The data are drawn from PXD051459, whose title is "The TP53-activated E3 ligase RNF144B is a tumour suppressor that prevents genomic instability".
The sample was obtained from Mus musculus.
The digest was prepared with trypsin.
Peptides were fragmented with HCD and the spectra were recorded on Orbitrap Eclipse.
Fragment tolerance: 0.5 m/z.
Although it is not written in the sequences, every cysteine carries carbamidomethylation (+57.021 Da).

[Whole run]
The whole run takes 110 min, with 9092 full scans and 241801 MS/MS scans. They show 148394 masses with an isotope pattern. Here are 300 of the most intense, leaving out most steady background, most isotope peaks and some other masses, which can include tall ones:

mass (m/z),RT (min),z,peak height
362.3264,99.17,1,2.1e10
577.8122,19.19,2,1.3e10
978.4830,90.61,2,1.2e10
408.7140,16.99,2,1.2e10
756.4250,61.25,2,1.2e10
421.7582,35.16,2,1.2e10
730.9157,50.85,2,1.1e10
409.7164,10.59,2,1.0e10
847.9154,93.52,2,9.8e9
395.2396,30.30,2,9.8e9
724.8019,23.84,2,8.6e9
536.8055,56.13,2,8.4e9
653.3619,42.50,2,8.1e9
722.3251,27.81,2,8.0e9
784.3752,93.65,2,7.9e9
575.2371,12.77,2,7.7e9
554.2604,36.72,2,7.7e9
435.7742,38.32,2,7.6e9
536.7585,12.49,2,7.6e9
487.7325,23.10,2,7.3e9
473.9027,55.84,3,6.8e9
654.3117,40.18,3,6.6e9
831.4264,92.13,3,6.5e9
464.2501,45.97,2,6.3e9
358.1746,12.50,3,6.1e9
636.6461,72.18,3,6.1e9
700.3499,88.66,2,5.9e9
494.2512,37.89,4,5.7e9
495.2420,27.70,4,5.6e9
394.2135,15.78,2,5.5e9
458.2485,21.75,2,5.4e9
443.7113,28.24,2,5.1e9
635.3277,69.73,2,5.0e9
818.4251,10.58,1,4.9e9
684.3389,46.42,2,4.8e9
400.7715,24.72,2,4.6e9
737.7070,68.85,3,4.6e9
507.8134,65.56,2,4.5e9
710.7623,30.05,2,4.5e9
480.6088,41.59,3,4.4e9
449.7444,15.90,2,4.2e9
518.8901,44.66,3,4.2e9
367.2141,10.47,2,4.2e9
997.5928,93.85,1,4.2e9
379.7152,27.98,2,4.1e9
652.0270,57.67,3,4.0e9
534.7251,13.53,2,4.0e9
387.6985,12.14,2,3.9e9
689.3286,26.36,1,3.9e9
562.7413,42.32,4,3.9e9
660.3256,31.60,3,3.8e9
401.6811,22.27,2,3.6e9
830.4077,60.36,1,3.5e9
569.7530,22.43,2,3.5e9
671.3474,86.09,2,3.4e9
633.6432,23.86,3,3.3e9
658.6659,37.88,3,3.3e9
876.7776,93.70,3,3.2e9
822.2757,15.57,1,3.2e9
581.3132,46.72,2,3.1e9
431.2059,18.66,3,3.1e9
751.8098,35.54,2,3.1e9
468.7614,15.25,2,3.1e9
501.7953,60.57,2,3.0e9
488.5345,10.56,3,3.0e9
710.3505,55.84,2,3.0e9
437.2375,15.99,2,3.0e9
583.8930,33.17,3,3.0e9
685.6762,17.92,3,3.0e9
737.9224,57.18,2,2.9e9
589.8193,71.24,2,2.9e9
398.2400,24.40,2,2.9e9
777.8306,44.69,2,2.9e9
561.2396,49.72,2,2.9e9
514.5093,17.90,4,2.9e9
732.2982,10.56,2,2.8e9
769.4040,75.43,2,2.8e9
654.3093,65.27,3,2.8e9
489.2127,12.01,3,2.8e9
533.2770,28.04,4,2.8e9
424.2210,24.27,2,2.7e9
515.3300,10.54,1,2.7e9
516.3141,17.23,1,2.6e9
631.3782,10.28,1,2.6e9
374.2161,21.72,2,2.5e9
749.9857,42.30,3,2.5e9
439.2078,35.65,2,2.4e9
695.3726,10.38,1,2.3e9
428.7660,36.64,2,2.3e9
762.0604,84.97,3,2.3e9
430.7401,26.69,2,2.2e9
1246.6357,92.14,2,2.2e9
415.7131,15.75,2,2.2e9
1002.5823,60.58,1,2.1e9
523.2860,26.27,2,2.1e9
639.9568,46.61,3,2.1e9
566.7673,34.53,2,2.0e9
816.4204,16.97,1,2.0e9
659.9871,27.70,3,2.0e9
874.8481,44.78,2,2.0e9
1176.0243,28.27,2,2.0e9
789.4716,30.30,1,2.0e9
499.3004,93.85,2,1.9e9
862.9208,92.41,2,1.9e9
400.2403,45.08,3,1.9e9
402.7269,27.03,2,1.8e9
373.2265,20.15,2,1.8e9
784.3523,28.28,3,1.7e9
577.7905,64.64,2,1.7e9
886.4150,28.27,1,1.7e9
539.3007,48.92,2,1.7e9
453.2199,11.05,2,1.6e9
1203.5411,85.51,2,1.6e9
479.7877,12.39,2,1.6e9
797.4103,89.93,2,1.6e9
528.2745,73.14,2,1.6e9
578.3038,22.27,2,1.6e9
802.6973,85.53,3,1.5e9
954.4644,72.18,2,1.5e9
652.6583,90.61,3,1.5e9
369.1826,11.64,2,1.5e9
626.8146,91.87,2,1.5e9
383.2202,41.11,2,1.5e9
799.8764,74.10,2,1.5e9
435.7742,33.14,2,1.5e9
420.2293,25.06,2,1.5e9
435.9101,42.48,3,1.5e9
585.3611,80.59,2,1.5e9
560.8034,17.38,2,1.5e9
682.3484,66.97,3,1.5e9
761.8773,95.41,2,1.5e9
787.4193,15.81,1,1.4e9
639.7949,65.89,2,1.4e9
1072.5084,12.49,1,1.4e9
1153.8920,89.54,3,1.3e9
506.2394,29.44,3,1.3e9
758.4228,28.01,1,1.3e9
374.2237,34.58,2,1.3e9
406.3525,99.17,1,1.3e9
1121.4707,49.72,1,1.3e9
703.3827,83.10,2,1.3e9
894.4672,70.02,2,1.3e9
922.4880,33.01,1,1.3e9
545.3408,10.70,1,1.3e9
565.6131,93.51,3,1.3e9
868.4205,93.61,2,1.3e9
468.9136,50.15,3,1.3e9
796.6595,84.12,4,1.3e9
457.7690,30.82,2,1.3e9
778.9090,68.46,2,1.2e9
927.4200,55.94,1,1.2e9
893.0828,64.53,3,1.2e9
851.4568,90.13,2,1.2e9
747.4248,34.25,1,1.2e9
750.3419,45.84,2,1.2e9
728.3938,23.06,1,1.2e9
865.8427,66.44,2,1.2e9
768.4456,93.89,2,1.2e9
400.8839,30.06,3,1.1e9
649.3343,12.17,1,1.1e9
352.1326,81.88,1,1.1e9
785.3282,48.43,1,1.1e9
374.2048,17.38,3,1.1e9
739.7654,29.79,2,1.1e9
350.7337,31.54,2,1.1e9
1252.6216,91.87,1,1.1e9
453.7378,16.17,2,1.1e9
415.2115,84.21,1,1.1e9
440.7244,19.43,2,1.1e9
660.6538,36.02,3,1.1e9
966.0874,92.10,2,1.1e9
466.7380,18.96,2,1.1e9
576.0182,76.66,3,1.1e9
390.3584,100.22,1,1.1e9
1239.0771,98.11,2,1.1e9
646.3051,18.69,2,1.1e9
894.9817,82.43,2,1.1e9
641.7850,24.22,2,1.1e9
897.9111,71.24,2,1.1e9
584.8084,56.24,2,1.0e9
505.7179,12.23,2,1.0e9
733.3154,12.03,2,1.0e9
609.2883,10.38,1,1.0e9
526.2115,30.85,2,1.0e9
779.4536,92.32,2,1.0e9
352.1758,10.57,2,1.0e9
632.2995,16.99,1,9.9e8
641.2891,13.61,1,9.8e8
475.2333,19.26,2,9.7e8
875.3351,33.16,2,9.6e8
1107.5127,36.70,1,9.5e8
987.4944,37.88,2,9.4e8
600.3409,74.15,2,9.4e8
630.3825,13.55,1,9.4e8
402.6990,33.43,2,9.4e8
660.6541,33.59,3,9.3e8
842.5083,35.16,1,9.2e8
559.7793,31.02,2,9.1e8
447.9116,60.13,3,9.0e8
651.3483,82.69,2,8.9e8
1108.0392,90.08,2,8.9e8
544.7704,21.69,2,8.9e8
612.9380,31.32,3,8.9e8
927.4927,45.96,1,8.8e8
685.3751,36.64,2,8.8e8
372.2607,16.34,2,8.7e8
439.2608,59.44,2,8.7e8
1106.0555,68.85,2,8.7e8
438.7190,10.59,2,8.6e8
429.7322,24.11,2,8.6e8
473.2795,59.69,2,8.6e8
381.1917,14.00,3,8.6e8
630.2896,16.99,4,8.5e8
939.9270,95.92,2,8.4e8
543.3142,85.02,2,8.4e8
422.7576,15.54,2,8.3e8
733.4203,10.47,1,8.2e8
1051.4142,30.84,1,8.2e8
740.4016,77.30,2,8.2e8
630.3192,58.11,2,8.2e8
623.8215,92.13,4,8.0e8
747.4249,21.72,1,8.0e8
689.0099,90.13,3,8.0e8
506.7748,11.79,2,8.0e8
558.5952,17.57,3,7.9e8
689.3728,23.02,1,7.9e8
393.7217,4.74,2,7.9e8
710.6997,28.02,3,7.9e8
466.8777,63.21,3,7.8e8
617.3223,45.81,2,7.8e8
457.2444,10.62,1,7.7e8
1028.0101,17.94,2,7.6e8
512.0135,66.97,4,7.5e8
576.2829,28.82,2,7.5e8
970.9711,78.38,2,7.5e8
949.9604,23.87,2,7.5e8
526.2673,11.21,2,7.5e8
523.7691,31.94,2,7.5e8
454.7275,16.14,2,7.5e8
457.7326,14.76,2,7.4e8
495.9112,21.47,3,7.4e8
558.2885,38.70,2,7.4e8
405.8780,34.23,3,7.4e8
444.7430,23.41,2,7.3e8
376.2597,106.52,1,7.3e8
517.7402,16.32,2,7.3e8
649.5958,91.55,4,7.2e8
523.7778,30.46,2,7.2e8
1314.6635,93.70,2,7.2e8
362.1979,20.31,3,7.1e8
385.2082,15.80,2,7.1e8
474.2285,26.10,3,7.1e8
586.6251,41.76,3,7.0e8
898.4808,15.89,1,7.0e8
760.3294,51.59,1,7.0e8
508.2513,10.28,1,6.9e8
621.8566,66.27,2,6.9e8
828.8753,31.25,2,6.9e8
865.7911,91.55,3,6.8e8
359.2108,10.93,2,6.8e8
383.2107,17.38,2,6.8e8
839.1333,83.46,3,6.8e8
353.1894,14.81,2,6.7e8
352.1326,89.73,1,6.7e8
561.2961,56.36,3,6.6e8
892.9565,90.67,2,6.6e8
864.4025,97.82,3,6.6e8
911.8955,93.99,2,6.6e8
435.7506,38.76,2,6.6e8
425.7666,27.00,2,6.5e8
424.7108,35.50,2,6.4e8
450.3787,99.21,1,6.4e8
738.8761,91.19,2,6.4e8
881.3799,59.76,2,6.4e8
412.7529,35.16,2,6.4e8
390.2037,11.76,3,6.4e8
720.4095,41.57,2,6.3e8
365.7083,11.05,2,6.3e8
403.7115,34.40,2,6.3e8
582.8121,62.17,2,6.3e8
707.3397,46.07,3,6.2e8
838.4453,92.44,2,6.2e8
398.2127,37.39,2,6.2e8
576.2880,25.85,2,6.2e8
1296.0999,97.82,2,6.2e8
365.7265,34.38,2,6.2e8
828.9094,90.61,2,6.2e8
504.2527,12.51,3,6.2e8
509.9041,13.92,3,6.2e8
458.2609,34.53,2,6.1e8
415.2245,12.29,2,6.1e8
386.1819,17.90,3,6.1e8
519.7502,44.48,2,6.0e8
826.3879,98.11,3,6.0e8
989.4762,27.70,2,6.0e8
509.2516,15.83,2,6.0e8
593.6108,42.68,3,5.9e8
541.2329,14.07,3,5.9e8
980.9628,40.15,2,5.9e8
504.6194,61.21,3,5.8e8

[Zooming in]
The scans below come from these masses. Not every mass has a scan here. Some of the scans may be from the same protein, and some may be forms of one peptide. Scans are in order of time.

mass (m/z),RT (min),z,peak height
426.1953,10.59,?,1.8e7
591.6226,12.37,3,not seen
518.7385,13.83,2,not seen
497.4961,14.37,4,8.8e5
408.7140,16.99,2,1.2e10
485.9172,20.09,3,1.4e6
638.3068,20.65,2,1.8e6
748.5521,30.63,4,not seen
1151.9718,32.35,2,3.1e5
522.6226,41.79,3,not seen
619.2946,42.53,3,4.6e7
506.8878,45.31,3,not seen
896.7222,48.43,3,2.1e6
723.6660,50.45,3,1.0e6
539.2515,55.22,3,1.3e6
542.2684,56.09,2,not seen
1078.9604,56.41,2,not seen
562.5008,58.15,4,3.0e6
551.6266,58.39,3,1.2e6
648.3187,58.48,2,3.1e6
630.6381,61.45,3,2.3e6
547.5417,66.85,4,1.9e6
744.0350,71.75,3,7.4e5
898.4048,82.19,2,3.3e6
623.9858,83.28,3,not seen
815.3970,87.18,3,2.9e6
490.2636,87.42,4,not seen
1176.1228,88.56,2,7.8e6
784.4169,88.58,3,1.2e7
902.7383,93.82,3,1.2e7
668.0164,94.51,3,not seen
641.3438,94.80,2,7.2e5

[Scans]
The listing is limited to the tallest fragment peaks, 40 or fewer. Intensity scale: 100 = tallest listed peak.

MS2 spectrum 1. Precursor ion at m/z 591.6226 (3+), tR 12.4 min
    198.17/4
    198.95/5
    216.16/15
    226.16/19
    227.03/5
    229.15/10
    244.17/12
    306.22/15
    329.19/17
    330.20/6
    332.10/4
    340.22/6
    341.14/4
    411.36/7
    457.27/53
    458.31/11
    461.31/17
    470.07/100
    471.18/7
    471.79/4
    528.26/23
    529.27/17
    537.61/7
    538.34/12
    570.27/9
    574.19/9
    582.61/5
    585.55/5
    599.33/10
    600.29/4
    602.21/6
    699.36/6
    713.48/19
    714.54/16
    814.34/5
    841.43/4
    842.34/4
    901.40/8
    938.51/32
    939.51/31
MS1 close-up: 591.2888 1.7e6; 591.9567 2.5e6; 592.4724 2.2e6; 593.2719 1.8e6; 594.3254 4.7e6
Labelled peaks: y4 = 457.27; y4 2+ = 229.15; y5 = 570.27; y6 = 699.36; y8 = 901.40; b5 2+ = 329.19; b9 2+ = 537.61; b10 2+ = 602.21; y4 iso1 = 458.31
Interpretation: KREDQTNSDELPGQR [99%]
From: Surfeit locus protein 2 (Surf2, P09926)

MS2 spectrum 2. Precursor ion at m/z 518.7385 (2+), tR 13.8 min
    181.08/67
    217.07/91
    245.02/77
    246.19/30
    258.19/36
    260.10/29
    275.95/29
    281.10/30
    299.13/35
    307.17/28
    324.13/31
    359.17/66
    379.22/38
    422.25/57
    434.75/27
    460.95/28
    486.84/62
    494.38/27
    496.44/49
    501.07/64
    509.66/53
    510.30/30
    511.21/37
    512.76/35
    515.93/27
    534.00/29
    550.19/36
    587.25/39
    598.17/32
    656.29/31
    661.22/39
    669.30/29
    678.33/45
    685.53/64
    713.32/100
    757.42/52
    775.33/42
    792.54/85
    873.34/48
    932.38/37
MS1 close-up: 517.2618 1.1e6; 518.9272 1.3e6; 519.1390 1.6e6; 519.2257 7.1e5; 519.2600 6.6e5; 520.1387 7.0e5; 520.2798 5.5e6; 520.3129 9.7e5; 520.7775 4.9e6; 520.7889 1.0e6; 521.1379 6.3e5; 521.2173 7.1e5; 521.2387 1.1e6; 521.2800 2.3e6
Labelled peaks: y3 = 422.25; y4 = 550.19; y4 2+ = 275.95; y5 = 678.33; y6 = 792.54; b2 = 245.02; b3 = 359.17; a2 = 217.07; parent-H2O 2+ = 509.66
Interpretation: DENQQFQK [99%]
From: Guanylate-binding protein 7 (Gbp7, Q91Z40)

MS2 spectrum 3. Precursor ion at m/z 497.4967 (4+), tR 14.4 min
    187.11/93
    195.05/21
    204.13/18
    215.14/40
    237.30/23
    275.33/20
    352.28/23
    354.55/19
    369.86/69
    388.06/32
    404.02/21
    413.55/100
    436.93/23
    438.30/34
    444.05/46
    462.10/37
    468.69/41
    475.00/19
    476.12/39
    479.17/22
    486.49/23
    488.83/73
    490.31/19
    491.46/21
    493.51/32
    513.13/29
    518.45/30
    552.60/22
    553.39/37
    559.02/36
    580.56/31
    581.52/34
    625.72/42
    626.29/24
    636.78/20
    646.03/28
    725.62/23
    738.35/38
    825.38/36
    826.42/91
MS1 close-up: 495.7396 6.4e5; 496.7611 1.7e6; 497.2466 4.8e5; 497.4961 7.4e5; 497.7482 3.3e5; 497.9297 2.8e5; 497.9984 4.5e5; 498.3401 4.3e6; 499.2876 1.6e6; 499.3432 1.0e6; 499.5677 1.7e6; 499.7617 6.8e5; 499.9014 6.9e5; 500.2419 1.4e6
Labelled peaks: y2 = 204.13; y3 = 275.33; y7 = 738.35; y7 2+ = 369.86; y10 2+ = 552.60; y11 2+ = 580.56; y14 2+ = 725.62; b2 = 215.14; b12 2+ = 625.72; a2 = 187.11; y5 or y15 3+ = 513.13; y16 3+ or b11-H2O 2+ = 559.02
Interpretation: TLVHSSSDGHIDPQHTAGK [99%]
From: TGF-beta-activated kinase 1 and MAP3K7-binding protein 3 (Tab3, Q571K4)

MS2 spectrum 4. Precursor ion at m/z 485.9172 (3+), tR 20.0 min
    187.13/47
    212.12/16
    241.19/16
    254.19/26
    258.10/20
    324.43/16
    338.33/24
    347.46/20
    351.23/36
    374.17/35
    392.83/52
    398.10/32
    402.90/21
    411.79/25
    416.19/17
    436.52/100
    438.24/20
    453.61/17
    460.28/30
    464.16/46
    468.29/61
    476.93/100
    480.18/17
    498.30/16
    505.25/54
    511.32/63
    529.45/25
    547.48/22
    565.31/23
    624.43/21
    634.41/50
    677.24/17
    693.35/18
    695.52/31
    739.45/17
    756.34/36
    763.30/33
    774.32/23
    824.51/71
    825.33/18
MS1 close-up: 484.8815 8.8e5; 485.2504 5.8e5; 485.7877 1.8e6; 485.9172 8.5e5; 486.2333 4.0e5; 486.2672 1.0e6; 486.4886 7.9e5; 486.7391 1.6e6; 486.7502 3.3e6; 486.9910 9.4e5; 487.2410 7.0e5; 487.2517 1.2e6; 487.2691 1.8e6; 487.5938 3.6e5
Labelled peaks: y3 = 374.17; y4 = 505.25; y5 = 634.41; y6 = 763.30; y11 3+ = 453.61; b2 = 254.19; b3 = 351.23; b4 = 464.16; b5 = 565.31; b6 = 693.35; b6 2+ = 347.46; b7 2+ = 411.79; b6-H2O 2+ = 338.33; b7-H2O 2+ = 402.90; parent-H2O 3+ = 480.18
Interpretation: PRPLTQEEMAQR [99%]
From: Elongation factor-like GTPase 1 (Efl1, Q8C0D5)

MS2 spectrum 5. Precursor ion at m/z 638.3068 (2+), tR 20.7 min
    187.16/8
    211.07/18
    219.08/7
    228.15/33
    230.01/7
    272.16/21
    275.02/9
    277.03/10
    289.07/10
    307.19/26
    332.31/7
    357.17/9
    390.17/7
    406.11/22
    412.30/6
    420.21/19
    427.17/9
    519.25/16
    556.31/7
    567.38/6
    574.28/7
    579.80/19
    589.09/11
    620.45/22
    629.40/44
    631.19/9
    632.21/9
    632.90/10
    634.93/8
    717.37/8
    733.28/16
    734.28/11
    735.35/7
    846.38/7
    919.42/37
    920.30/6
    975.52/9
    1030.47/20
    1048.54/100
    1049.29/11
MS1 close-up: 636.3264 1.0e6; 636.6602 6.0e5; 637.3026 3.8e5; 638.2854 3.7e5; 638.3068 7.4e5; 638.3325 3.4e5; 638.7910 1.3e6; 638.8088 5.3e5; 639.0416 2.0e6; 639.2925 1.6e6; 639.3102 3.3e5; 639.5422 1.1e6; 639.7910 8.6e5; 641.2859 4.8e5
Labelled peaks: y3 = 275.02; y4 = 390.17; y5 = 519.25; y6 = 632.21; y7 = 733.28; y9 = 919.42; y10 = 1048.54; y11 2+ = 589.09; b2 = 228.15; b3 = 357.17; y11-H2O 2+ = 579.80; b2-NH3 = 211.07; y10-H2O or a10 = 1030.47; parent-H2O 2+ = 629.40; y9 iso1 = 920.30
Interpretation: VQEGETIEDGAK [99%]
From: Oxidized purine nucleoside triphosphate hydrolase (Nudt1, P53368)

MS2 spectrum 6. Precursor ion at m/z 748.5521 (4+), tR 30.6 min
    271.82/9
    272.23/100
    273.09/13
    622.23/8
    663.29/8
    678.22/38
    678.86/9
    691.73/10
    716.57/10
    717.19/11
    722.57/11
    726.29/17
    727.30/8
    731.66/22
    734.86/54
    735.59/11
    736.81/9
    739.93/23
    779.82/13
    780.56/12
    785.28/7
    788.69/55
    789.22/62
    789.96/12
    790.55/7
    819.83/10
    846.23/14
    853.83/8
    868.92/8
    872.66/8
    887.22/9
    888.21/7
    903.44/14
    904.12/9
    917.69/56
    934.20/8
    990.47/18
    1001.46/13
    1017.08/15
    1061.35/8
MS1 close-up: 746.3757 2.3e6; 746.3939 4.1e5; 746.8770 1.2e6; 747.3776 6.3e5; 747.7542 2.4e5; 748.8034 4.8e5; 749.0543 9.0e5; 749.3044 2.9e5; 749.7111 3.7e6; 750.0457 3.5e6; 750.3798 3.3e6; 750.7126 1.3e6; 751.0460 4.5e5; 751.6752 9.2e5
Labelled peaks: y2 = 272.23; y9 = 990.47; y10 = 1061.35; y16 2+ = 887.22; b13 2+ = 731.66; b14 2+ = 789.22; b16 2+ = 917.69; b14-H2O 2+ = 779.82; b9 or b18 2+ = 1001.46
Interpretation: DGTCPPVHHGCEDNPCPAGSECVADPR [99%]
From: FAT atypical cadherin 1 (Fat1, A0A1L1SQU7)

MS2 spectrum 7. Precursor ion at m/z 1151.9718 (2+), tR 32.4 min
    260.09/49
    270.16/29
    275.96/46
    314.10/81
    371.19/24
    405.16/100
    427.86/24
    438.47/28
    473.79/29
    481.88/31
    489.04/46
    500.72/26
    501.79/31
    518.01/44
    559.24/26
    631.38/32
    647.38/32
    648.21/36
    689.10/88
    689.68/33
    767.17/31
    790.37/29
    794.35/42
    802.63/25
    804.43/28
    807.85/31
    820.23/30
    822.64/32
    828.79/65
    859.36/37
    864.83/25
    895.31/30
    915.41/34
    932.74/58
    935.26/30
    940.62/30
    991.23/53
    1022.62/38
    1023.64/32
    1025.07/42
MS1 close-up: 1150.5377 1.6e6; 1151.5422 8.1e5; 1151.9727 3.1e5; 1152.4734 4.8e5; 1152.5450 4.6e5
Labelled peaks: y2 = 260.09; y6 = 689.10; y7 = 804.43; y14 2+ = 828.79; b2 = 275.96; b3 = 405.16; b5 = 647.38; y3-H2O = 371.19; b4 or y4 = 518.01
Interpretation: DCELENQETHDQDGNEELK [90%]
From: SAFB-like transcription modulator (Sltm, Q8CH25)

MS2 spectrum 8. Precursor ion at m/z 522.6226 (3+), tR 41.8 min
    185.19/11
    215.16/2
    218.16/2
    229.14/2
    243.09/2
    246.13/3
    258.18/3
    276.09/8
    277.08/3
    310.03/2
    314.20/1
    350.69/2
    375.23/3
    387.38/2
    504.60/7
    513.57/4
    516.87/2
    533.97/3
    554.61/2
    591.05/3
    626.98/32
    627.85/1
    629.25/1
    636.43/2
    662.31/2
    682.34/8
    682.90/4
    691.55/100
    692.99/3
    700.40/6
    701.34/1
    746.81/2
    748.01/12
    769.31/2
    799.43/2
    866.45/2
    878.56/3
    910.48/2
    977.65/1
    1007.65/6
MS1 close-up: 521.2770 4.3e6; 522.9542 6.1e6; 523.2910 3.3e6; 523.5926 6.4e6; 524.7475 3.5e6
Labelled peaks: y2 = 276.09; y3 = 375.23; y6 = 700.40; y8 = 910.48; y9 2+ = 533.97; y11 2+ = 626.98; y12 2+ = 691.55; y13 2+ = 748.01; b2 = 185.19; b8 = 866.45; y2-H2O = 258.18; y6 iso1 = 701.34
Interpretation: ALEGERPLPVEVEK [99%]
From: Hepatoma-derived growth factor (Hdgf, P51859)

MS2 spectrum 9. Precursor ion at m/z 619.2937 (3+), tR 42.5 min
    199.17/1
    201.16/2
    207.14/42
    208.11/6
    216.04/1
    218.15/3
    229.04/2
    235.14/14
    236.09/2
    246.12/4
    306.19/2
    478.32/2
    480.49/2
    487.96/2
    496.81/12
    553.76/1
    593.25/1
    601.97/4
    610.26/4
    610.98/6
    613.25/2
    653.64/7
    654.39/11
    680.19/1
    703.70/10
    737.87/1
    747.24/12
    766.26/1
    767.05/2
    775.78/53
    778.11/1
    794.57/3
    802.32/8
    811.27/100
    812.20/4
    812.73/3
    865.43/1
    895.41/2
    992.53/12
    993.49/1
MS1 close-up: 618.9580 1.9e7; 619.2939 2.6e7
Labelled peaks: y16 2+ = 775.78; y17 2+ = 811.27; b2 = 235.14; b3 = 306.19; b10 = 895.41; b11 = 992.53; b11 2+ = 496.81; y16-H2O 2+ = 767.05; b11-H2O 2+ = 487.96; a2 = 207.14; b11 iso1 = 993.49
Interpretation: FSASSLSASGPESGVTTDR [90%]
From: ETS translocation variant 3 (Etv3, Q8R4Z4)

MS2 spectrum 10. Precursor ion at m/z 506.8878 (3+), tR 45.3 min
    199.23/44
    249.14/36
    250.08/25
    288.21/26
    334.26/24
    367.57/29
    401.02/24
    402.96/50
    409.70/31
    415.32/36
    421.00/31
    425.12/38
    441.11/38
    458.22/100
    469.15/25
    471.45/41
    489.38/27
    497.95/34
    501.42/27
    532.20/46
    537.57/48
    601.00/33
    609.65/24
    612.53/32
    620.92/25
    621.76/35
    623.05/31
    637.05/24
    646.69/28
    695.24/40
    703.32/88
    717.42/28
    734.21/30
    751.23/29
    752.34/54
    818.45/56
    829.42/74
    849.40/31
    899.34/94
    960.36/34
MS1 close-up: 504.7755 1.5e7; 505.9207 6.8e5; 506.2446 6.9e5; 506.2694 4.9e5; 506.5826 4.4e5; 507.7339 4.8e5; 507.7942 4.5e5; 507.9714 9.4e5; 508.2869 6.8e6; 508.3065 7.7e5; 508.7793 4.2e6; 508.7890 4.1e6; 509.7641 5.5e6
Labelled peaks: y3 = 441.11; y6 = 829.42; y6 2+ = 415.32; y7 = 960.36; y8 2+ = 537.57; y10 2+ = 623.05; y11 2+ = 703.32; y11 3+ = 469.15; b7 2+ = 402.96
Interpretation: LCGDLMN[Deamidated]CLHER [95%]
From: Protein kinase C and casein kinase substrate in neurons protein 2 (Pacsin2, Q9WVE8)

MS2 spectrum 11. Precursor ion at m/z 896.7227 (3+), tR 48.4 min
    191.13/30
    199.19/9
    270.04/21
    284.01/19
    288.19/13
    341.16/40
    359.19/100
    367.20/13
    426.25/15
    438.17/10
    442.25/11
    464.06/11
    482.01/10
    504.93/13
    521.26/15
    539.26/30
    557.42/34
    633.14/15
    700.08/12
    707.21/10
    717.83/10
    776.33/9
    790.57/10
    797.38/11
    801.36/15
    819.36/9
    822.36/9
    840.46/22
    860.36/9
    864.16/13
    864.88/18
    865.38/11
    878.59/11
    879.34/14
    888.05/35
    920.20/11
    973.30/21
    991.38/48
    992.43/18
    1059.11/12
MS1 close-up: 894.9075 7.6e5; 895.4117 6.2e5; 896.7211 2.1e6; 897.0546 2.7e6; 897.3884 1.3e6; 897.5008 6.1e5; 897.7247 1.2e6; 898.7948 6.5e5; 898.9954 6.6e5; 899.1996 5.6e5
Labelled peaks: y2 = 191.13; y6 = 557.42; y9 = 840.46; b3 = 288.19; b7 = 776.33; b9 = 920.20; b10 = 991.38; b15 2+ = 717.83; y5-H2O = 442.25; y6-H2O = 539.26; b4-H2O = 341.16; b5-H2O = 438.17; y4 or b4 = 359.19; b10-H2O or b21 2+ = 973.30; b10 iso1 = 992.43
Interpretation: ATDAPCCSGAPSTGTAGQTGPGEPTPATA [90%]
From: Alpha-taxilin (Txlna, Q6PAM1)

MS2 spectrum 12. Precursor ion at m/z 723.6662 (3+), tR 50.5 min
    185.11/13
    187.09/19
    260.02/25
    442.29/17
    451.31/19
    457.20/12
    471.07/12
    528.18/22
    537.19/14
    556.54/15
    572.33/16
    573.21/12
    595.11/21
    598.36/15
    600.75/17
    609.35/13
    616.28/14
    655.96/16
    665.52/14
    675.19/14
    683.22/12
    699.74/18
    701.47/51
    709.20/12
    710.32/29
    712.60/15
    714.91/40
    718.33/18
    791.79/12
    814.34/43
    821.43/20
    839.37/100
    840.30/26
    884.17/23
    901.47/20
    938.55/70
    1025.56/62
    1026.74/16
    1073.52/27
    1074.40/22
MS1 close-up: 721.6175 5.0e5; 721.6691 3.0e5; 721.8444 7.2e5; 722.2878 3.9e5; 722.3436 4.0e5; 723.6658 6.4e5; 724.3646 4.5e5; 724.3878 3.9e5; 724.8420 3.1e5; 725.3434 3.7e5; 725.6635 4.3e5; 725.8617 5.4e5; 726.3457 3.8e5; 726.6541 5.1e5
Labelled peaks: y5 = 595.11; y6 = 710.32; y7 = 839.37; y8 = 938.55; y9 = 1025.56; b4 = 457.20; b5 = 572.33; b6 = 701.47; b7 = 814.34; b8 = 901.47; b8 2+ = 451.31; b10 = 1073.52; b10 2+ = 537.19; b12 2+ = 616.28; y7-H2O = 821.43; y7 iso1 = 840.30; y9 iso1 = 1026.74; b10 iso1 = 1074.40
Interpretation: KQEADELSGDASVEDDSFVK [99%]
From: SAFB-like transcription modulator (Sltm, Q8CH25)

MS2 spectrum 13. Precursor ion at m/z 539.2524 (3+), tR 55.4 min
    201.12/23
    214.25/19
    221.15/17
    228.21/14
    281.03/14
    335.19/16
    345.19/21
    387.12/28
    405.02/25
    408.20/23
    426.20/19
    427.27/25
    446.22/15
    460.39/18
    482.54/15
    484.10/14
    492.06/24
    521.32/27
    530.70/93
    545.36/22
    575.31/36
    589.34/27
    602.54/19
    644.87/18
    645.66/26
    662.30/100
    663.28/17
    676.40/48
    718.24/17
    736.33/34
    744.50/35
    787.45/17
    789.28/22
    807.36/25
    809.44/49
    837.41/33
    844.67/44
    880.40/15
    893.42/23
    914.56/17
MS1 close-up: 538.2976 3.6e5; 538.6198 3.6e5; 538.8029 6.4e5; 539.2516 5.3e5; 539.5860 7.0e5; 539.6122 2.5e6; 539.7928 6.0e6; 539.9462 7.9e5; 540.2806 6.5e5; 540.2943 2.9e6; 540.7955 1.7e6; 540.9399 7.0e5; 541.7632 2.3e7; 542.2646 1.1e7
Labelled peaks: y4 = 446.22; y5 = 575.31; y6 = 662.30; y7 = 809.44; y8 = 880.40; b6 = 736.33; b7 = 807.36; b9 2+ = 521.32; b5-H2O = 589.34; b6-H2O = 718.24; y6 iso1 = 663.28
Interpretation: EGHWPEAFSEVAEK [85%]
From: Probable RNA-binding protein EIF1AD (Eif1ad, Q3THJ3)

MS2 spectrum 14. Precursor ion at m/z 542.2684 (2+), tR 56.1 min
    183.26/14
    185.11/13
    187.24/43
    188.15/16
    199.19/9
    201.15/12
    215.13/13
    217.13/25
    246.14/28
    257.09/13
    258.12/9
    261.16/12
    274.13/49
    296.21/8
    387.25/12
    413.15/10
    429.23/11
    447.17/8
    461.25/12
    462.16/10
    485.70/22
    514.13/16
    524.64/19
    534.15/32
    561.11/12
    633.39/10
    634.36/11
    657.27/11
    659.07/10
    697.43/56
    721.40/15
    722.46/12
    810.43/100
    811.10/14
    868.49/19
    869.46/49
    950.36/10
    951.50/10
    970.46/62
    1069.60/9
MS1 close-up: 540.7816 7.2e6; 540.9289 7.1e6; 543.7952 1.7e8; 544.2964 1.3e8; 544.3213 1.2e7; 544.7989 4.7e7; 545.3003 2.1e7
Labelled peaks: y2 = 261.16; y3 = 447.17; y4 = 534.15; y5 = 697.43; y6 = 810.43; y7 = 970.46; y7 2+ = 485.70; b2 = 274.13; b3 = 387.25; y3-H2O = 429.23; a2 = 246.14
Interpretation: ICIYSWNK [98%]
From: Elongator complex protein 2 (Elp2, Q91WG4)

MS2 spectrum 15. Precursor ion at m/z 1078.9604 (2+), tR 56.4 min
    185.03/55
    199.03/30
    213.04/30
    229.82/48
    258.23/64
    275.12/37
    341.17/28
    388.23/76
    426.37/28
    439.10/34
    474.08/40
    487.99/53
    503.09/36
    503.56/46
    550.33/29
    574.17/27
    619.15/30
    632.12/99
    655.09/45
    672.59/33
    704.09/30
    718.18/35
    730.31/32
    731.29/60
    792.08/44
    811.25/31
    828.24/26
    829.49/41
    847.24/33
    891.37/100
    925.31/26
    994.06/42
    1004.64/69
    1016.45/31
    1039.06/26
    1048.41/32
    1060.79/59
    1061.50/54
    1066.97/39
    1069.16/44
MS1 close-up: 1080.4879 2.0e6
Labelled peaks: y2 = 275.12; y3 = 388.23; y4 = 503.09; y5 = 632.12; y6 = 731.29; y7 = 891.37; y8 = 1004.64; b2 = 229.82; b4 = 474.08; b2-NH3 = 213.04; b3-H2O = 341.17; b8-NH3 = 847.24
Interpretation: DNEDESSSTTSLCVEDIQK [99%]
From: Lymphocyte-specific helicase (Hells, Q60848)

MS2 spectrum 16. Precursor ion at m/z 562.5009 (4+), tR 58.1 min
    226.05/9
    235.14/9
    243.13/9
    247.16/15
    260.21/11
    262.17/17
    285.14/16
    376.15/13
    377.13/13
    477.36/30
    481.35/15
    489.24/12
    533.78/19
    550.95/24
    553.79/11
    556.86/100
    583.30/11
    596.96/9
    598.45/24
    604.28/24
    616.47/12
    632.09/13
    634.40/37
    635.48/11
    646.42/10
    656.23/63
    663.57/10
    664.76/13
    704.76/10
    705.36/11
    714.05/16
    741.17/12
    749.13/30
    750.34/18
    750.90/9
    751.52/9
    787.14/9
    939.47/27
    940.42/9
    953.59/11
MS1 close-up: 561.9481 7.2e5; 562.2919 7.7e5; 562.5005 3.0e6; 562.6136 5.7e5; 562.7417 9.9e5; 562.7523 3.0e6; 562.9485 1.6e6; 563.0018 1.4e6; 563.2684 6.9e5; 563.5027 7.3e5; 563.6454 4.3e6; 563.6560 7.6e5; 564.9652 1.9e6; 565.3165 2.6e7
Labelled peaks: y2 = 247.16; y4 = 489.24; y5 = 604.28; y6 2+ = 376.15; b2 = 285.14; b8 = 953.59; b8 2+ = 477.36; b9 2+ = 533.78; b10 2+ = 598.45; b11 2+ = 656.23; b13 2+ = 749.13
Interpretation: FHEFHSPALEDADFDNKPM [99%]
From: EH domain-containing protein 1 (Ehd1, Q9WVK4) (or a close relative)

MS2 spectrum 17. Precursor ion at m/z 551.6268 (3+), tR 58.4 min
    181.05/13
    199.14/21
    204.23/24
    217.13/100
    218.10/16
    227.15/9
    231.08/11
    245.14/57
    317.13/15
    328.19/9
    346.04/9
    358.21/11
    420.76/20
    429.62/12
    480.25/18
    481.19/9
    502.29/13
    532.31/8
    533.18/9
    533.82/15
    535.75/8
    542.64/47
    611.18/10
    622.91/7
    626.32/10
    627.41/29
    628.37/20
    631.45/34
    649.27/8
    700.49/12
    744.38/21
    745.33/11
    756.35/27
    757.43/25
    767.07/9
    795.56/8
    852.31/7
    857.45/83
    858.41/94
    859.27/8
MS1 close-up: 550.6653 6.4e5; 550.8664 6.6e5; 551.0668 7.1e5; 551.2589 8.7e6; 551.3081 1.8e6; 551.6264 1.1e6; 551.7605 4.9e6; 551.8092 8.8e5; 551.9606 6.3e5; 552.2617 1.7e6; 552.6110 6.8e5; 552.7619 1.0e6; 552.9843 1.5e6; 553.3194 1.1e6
Labelled peaks: y5 = 611.18; y7 = 795.56; y8 = 852.31; b4 = 532.31; b6 = 700.49; b8 = 858.41; b8 2+ = 429.62; b8-H2O 2+ = 420.76; b8 iso1 = 859.27
Interpretation: FRLDPATGALYTAEK [90%]
From: FAT atypical cadherin 1 (Fat1, A0A1L1SQU7)

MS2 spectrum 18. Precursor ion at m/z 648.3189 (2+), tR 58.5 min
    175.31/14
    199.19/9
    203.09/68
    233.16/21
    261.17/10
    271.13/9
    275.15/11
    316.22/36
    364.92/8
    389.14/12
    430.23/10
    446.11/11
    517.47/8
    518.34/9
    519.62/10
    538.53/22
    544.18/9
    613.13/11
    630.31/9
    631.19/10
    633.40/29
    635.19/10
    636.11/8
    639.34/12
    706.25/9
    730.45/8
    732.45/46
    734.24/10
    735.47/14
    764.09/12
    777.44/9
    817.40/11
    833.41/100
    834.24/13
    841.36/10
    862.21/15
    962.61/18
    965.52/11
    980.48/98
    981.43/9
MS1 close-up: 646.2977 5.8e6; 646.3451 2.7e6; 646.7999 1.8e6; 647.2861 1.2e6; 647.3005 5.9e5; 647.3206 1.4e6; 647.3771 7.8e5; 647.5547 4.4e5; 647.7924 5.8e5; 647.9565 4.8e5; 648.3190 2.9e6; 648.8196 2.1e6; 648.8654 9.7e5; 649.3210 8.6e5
Labelled peaks: y3 = 275.15; y5 = 518.34; y6 = 633.40; y7 = 732.45; y8 = 833.41; y9 = 980.48; b2 = 203.09; b3 = 316.22; parent-H2O 2+ = 639.34; y8 iso1 = 834.24; y9 iso1 = 981.43
Interpretation: AMLFTVDNEAGK [99%]
From: Alanine--tRNA ligase, cytoplasmic (Aars1, Q8BGQ7)

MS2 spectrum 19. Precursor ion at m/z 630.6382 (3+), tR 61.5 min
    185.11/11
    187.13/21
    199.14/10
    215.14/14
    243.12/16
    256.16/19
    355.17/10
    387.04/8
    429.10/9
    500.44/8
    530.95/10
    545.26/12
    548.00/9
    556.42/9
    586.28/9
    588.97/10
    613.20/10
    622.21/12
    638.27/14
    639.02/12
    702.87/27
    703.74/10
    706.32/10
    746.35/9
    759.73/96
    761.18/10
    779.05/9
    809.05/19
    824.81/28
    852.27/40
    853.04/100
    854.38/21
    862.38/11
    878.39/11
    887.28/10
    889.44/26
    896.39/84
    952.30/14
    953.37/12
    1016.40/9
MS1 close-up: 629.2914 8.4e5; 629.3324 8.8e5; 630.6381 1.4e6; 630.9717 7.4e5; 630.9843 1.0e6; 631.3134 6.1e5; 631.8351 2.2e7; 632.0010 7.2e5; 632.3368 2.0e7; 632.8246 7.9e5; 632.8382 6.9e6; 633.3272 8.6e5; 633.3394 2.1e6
Labelled peaks: y5 = 706.32; y7 = 952.30; y8 2+ = 545.26; y9 2+ = 588.97; y10 2+ = 638.27; y11 2+ = 702.87; y12 2+ = 759.73; y13 2+ = 809.05; y14 2+ = 852.27; y15 2+ = 896.39; y12-H2O 3+ = 500.44; b4-H2O = 355.17; b2 or b4 2+ = 187.13
Interpretation: VSSVLEVSHVFCCPNR [99%]
From: Elongator complex protein 2 (Elp2, Q91WG4)

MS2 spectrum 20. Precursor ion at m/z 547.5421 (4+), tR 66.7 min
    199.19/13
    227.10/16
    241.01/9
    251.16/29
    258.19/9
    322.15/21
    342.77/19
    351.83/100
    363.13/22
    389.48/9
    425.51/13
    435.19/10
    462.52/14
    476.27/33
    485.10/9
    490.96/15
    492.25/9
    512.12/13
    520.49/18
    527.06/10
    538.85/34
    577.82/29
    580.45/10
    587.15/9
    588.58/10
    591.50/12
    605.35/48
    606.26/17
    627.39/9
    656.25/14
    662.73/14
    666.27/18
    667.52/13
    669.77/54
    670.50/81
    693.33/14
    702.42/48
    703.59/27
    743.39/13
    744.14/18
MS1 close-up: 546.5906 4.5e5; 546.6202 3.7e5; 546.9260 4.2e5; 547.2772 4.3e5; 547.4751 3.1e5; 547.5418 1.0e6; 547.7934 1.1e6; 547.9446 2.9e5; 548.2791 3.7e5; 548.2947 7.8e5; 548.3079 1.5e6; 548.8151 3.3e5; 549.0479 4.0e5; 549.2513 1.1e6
Labelled peaks: y3 = 363.13; y4 = 476.27; y5 = 605.35; y6 = 702.42; y6 2+ = 351.83; b2 = 251.16; b3 = 322.15; b4 = 435.19; b12 2+ = 669.77; b13 2+ = 743.39; y2-H2O = 258.19; y5 iso1 = 606.26; y6 iso1 = 703.59
Interpretation: LHAIINPAHEIEFPEISEK [99%]
From: Dual specificity protein kinase TTK (Ttk, P35761)

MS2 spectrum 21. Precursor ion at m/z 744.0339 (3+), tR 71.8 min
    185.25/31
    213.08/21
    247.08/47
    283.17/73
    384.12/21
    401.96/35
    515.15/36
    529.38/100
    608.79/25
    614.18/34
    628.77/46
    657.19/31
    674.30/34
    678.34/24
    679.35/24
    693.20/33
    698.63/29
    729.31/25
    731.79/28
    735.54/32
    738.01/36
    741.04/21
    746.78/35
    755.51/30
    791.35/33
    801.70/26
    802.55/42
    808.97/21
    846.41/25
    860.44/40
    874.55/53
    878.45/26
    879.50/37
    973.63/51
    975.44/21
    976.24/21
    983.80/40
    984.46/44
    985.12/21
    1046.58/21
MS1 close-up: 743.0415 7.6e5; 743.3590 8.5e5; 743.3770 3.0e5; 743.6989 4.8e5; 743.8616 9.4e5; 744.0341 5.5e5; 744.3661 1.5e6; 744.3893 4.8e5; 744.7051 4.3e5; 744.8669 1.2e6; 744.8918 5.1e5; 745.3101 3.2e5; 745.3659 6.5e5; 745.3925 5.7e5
Labelled peaks: nothing assigned
Interpretation: unassigned

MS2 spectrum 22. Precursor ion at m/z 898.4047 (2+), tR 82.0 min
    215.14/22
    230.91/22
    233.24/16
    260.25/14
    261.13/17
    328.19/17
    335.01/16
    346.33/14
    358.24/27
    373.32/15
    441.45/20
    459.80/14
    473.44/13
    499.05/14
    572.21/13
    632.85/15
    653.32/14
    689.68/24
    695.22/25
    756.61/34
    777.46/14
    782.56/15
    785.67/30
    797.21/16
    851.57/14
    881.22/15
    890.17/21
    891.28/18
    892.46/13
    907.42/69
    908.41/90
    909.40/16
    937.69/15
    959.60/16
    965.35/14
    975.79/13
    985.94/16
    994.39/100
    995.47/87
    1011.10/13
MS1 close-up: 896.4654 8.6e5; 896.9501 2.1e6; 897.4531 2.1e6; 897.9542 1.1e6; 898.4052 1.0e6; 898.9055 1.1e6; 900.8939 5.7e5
Labelled peaks: y2 = 335.01; y5 = 695.22; y7 = 907.42; y8 = 994.39; y13 2+ = 782.56; b2 = 233.24; b3 = 346.33; b2-H2O = 215.14; b3-H2O = 328.19; b5-H2O = 572.21
Interpretation: MTIEDVLSPDTCVCR [99%]
From: G-patch domain and KOW motifs-containing protein (Gpkow, Q56A08)

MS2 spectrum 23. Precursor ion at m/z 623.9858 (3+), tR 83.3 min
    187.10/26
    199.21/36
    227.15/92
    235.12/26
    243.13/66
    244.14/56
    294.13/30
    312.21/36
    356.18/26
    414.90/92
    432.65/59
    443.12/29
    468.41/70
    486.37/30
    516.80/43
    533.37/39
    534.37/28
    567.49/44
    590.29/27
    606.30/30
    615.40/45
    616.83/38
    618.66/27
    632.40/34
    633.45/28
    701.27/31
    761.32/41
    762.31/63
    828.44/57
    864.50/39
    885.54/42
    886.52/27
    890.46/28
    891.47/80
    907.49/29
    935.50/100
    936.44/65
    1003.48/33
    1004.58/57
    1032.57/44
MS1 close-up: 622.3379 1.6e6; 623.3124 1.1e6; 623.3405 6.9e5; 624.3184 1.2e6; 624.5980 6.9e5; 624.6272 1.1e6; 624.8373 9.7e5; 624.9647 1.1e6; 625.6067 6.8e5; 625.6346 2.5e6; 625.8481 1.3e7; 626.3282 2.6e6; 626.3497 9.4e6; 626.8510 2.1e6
Labelled peaks: y8 = 828.44; y8 2+ = 414.90; y9 = 885.54; y9 2+ = 443.12; y10 = 1032.57; y10 2+ = 516.80; y9 iso1 = 886.52
Interpretation: LYNTCSVFGPDGSLLVK [55%]
From: Omega-amidase NIT2 (Nit2, Q9JHW2), if the peptide is right

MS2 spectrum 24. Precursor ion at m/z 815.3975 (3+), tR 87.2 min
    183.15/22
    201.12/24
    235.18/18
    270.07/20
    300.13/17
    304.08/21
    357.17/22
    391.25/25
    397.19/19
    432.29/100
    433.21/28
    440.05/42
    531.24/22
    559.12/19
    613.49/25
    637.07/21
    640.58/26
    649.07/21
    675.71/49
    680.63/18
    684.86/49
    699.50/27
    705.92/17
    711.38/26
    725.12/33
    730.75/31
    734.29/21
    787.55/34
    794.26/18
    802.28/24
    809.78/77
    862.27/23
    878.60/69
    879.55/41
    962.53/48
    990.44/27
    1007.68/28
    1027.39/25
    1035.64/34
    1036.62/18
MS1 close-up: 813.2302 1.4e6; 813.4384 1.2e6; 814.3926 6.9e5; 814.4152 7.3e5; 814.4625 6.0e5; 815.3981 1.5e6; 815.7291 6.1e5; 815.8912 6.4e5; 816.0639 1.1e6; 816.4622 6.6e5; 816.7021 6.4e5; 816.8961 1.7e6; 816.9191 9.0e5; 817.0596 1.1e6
Labelled peaks: y4 = 432.29; y5 = 531.24; y7 2+ = 391.25; y8 = 878.60; y8 2+ = 440.05; y9 = 1007.68; y11 2+ = 613.49; y12 2+ = 649.07; y13 2+ = 730.75; y18 2+ = 1035.64; b2 = 201.12; b2-H2O = 183.15; b3-H2O = 270.07; b4-H2O = 357.17; b12-H2O 2+ = 637.07; parent-H2O 3+ = 809.78; y4 iso1 = 433.21; y8 iso1 = 879.55
Interpretation: LSSSFSNFDYAAFEPHIVPSTK [99%]
From: Surfeit locus protein 2 (Surf2, P09926)

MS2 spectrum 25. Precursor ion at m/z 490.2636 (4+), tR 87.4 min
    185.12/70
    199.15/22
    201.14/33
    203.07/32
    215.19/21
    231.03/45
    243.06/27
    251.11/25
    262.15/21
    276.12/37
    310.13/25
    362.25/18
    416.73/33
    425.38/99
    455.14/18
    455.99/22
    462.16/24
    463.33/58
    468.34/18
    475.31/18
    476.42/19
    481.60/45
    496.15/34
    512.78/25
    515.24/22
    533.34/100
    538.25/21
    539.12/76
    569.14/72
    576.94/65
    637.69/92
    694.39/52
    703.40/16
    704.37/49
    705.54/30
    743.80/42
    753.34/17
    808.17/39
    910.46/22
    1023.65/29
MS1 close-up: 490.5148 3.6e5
Labelled peaks: y4 = 515.24; y7 = 910.46; y7 2+ = 455.99; y8 = 1023.65; y8 2+ = 512.78; y9 2+ = 569.14; y10 2+ = 637.69; y10 3+ = 425.38; y11 2+ = 694.39; y11 3+ = 463.33; y12 2+ = 743.80; y12 3+ = 496.15; y13 2+ = 808.17; y13 3+ = 539.12; y14 3+ = 576.94; b2 = 231.03; b8 2+ = 468.34; b4-H2O = 455.14; a2 = 203.07
Interpretation: DDLEVIHLIEEHQLVR [99%]
From: RNA-binding protein Ro60 (RO60, O08848)

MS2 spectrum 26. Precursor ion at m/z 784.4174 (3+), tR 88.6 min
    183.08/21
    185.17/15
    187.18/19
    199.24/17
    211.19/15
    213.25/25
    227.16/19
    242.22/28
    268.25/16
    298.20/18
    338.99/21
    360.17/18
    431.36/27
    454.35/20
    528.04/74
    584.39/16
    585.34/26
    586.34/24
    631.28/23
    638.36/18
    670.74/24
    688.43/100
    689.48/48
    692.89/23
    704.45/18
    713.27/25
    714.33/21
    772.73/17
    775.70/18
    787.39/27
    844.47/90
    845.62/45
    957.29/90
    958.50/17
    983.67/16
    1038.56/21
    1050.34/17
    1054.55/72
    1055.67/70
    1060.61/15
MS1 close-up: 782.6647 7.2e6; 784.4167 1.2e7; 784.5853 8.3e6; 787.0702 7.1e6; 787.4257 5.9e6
Labelled peaks: y4 = 360.17; y5 = 431.36; y7 = 631.28; y8 = 688.43; y9 = 787.39; y10 = 844.47; y11 = 957.29; y12 = 1054.55; y12 2+ = 528.04; b2 = 213.25; b4 = 454.35; b5 = 585.34; b22 2+ = 1060.61; a2 = 185.17; a3 = 298.20; y8 iso1 = 689.48; y10 iso1 = 845.62
Interpretation: VLLQMPTQAGEEPLGVGSIAAGGR [90%]
From: Histidine--tRNA ligase, cytoplasmic (Hars1, Q61035)

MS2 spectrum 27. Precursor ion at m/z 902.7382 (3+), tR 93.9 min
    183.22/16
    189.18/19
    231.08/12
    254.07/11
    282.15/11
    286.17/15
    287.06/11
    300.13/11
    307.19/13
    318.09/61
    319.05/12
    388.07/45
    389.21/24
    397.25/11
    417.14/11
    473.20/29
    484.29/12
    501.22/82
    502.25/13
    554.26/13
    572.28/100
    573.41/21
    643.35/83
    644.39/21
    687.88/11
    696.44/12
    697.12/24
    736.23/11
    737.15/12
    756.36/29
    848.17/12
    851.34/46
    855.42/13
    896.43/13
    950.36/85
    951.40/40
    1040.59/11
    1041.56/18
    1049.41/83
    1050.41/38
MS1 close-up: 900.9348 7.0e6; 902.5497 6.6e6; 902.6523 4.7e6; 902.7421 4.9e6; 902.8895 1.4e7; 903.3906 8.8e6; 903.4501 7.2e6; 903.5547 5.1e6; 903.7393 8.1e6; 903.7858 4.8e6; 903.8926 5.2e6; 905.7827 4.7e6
Labelled peaks: y6 = 848.17; y18 2+ = 1040.59; b2 = 189.18; b3 = 318.09; b4 = 417.14; b3-H2O = 300.13
Interpretation: MGEVPLADSILCDGLTDAFHNYHM [80%]
From: Acetyl-CoA acetyltransferase, cytosolic (Acat2, Q8CAY6), if the peptide is right

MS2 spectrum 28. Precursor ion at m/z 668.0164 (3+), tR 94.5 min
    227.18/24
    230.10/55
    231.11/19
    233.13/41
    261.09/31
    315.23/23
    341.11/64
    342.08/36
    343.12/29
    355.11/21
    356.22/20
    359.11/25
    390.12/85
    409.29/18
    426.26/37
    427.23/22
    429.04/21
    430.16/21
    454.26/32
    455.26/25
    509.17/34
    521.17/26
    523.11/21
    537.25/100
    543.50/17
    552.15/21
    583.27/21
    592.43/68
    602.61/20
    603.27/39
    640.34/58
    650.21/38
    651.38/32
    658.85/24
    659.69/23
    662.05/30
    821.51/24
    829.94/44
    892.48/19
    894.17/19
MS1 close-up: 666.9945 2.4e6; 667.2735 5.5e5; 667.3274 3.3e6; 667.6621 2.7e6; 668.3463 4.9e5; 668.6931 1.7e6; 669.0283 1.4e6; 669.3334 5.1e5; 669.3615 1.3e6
Labelled peaks: y4 = 521.17; y4 2+ = 261.09; y9 2+ = 603.27; b5 = 583.27; y3-H2O = 390.12; parent-H2O 3+ = 662.05
Interpretation: EVLLKTLWGDYYINM[Oxidation]K [90%]
From: Elongation factor-like GTPase 1 (Efl1, Q8C0D5)

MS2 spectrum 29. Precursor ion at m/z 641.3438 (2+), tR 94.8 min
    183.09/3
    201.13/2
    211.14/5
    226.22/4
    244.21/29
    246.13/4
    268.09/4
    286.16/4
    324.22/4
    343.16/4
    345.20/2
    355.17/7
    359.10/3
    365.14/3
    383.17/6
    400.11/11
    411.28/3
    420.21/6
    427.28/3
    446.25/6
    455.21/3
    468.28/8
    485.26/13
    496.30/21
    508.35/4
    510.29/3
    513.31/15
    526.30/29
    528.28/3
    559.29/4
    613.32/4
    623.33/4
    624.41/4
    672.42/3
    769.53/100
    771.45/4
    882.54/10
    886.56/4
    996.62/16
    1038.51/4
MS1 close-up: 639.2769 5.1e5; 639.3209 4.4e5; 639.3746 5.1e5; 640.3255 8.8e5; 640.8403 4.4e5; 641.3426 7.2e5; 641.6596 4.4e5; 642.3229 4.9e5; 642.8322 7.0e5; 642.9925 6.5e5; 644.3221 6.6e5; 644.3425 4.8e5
Labelled peaks: y2 = 244.21; y3 = 359.10; y4 = 446.25; y5 = 559.29; y6 = 672.42; y7 = 769.53; y8 = 882.54; y9 = 996.62; b3 = 286.16; b4 = 400.11; b5 = 513.31; b10 = 1038.51; y2-H2O = 226.22; b3-H2O = 268.09; b4-NH3 = 383.17; b5-NH3 = 496.30; a5 = 485.26
Interpretation: GPMNIPLISDPK [90%]
From: Peroxiredoxin-1 (Prdx1, P35700)

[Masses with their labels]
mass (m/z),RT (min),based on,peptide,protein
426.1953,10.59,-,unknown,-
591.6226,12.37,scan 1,KREDQTNSDELPGQR,Surf2
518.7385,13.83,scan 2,DENQQFQK,Gbp7
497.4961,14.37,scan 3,TLVHSSSDGHIDPQHTAGK,Tab3
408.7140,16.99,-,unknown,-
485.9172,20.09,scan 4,PRPLTQEEMAQR,Efl1
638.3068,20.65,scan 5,VQEGETIEDGAK,Nudt1
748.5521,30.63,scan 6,DGTCPPVHHGCEDNPCPAGSECVADPR,Fat1
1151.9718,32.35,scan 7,DCELENQETHDQDGNEELK,Sltm
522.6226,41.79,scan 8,ALEGERPLPVEVEK,Hdgf
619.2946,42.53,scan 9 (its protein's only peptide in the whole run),FSASSLSASGPESGVTTDR,Etv3 (rests on one peptide)
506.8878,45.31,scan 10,LCGDLMN[Deamidated]CLHER,Pacsin2
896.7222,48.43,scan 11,ATDAPCCSGAPSTGTAGQTGPGEPTPATA,Txlna
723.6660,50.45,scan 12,KQEADELSGDASVEDDSFVK,Sltm
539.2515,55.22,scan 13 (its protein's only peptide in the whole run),EGHWPEAFSEVAEK,Eif1ad (rests on one peptide)
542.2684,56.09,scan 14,ICIYSWNK,Elp2
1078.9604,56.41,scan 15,DNEDESSSTTSLCVEDIQK,Hells
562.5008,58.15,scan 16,FHEFHSPALEDADFDNKPM,Ehd1 (or a close relative)
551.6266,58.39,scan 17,FRLDPATGALYTAEK,Fat1
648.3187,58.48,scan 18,AMLFTVDNEAGK,Aars1
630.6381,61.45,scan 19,VSSVLEVSHVFCCPNR,Elp2
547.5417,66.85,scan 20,LHAIINPAHEIEFPEISEK,Ttk
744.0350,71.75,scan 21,unknown,-
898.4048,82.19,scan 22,MTIEDVLSPDTCVCR,Gpkow
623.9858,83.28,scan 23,LYNTCSVFGPDGSLLVK (uncertain),"Nit2, if the peptide is right"
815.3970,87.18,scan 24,LSSSFSNFDYAAFEPHIVPSTK,Surf2
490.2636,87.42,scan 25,DDLEVIHLIEEHQLVR,RO60
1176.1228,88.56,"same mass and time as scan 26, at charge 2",VLLQMPTQAGEEPLGVGSIAAGGR,Hars1
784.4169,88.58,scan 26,VLLQMPTQAGEEPLGVGSIAAGGR,Hars1
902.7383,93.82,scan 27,MGEVPLADSILCDGLTDAFHNYHM (uncertain),"Acat2, if the peptide is right"
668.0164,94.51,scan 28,EVLLKTLWGDYYINM[Oxidation]K,Efl1
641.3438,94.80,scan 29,GPMNIPLISDPK,Prdx1

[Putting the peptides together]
- Scans 1 and 24: 2 peptides of Surfeit locus protein 2 (Surf2, P09926). These scans cover residues 55-76 and 134-148 of its 257 residues.
- Scans 4 and 28: 2 peptides of Elongation factor-like GTPase 1 (Efl1, Q8C0D5). These scans cover residues 261-276 and 430-441 of its 1127 residues.
- Scans 6 and 17: 2 peptides of FAT atypical cadherin 1 (Fat1, A0A1L1SQU7). These scans cover residues 1530-1544 and 3809-3835 of its 4645 residues.
- Scans 7 and 12: 2 peptides of SAFB-like transcription modulator (Sltm, Q8CH25). These scans cover residues 86-124 of its 1031 residues.
- Scans 14 and 19: 2 peptides of Elongator complex protein 2 (Elp2, Q91WG4). These scans cover residues 2-17 and 749-756 of its 831 residues.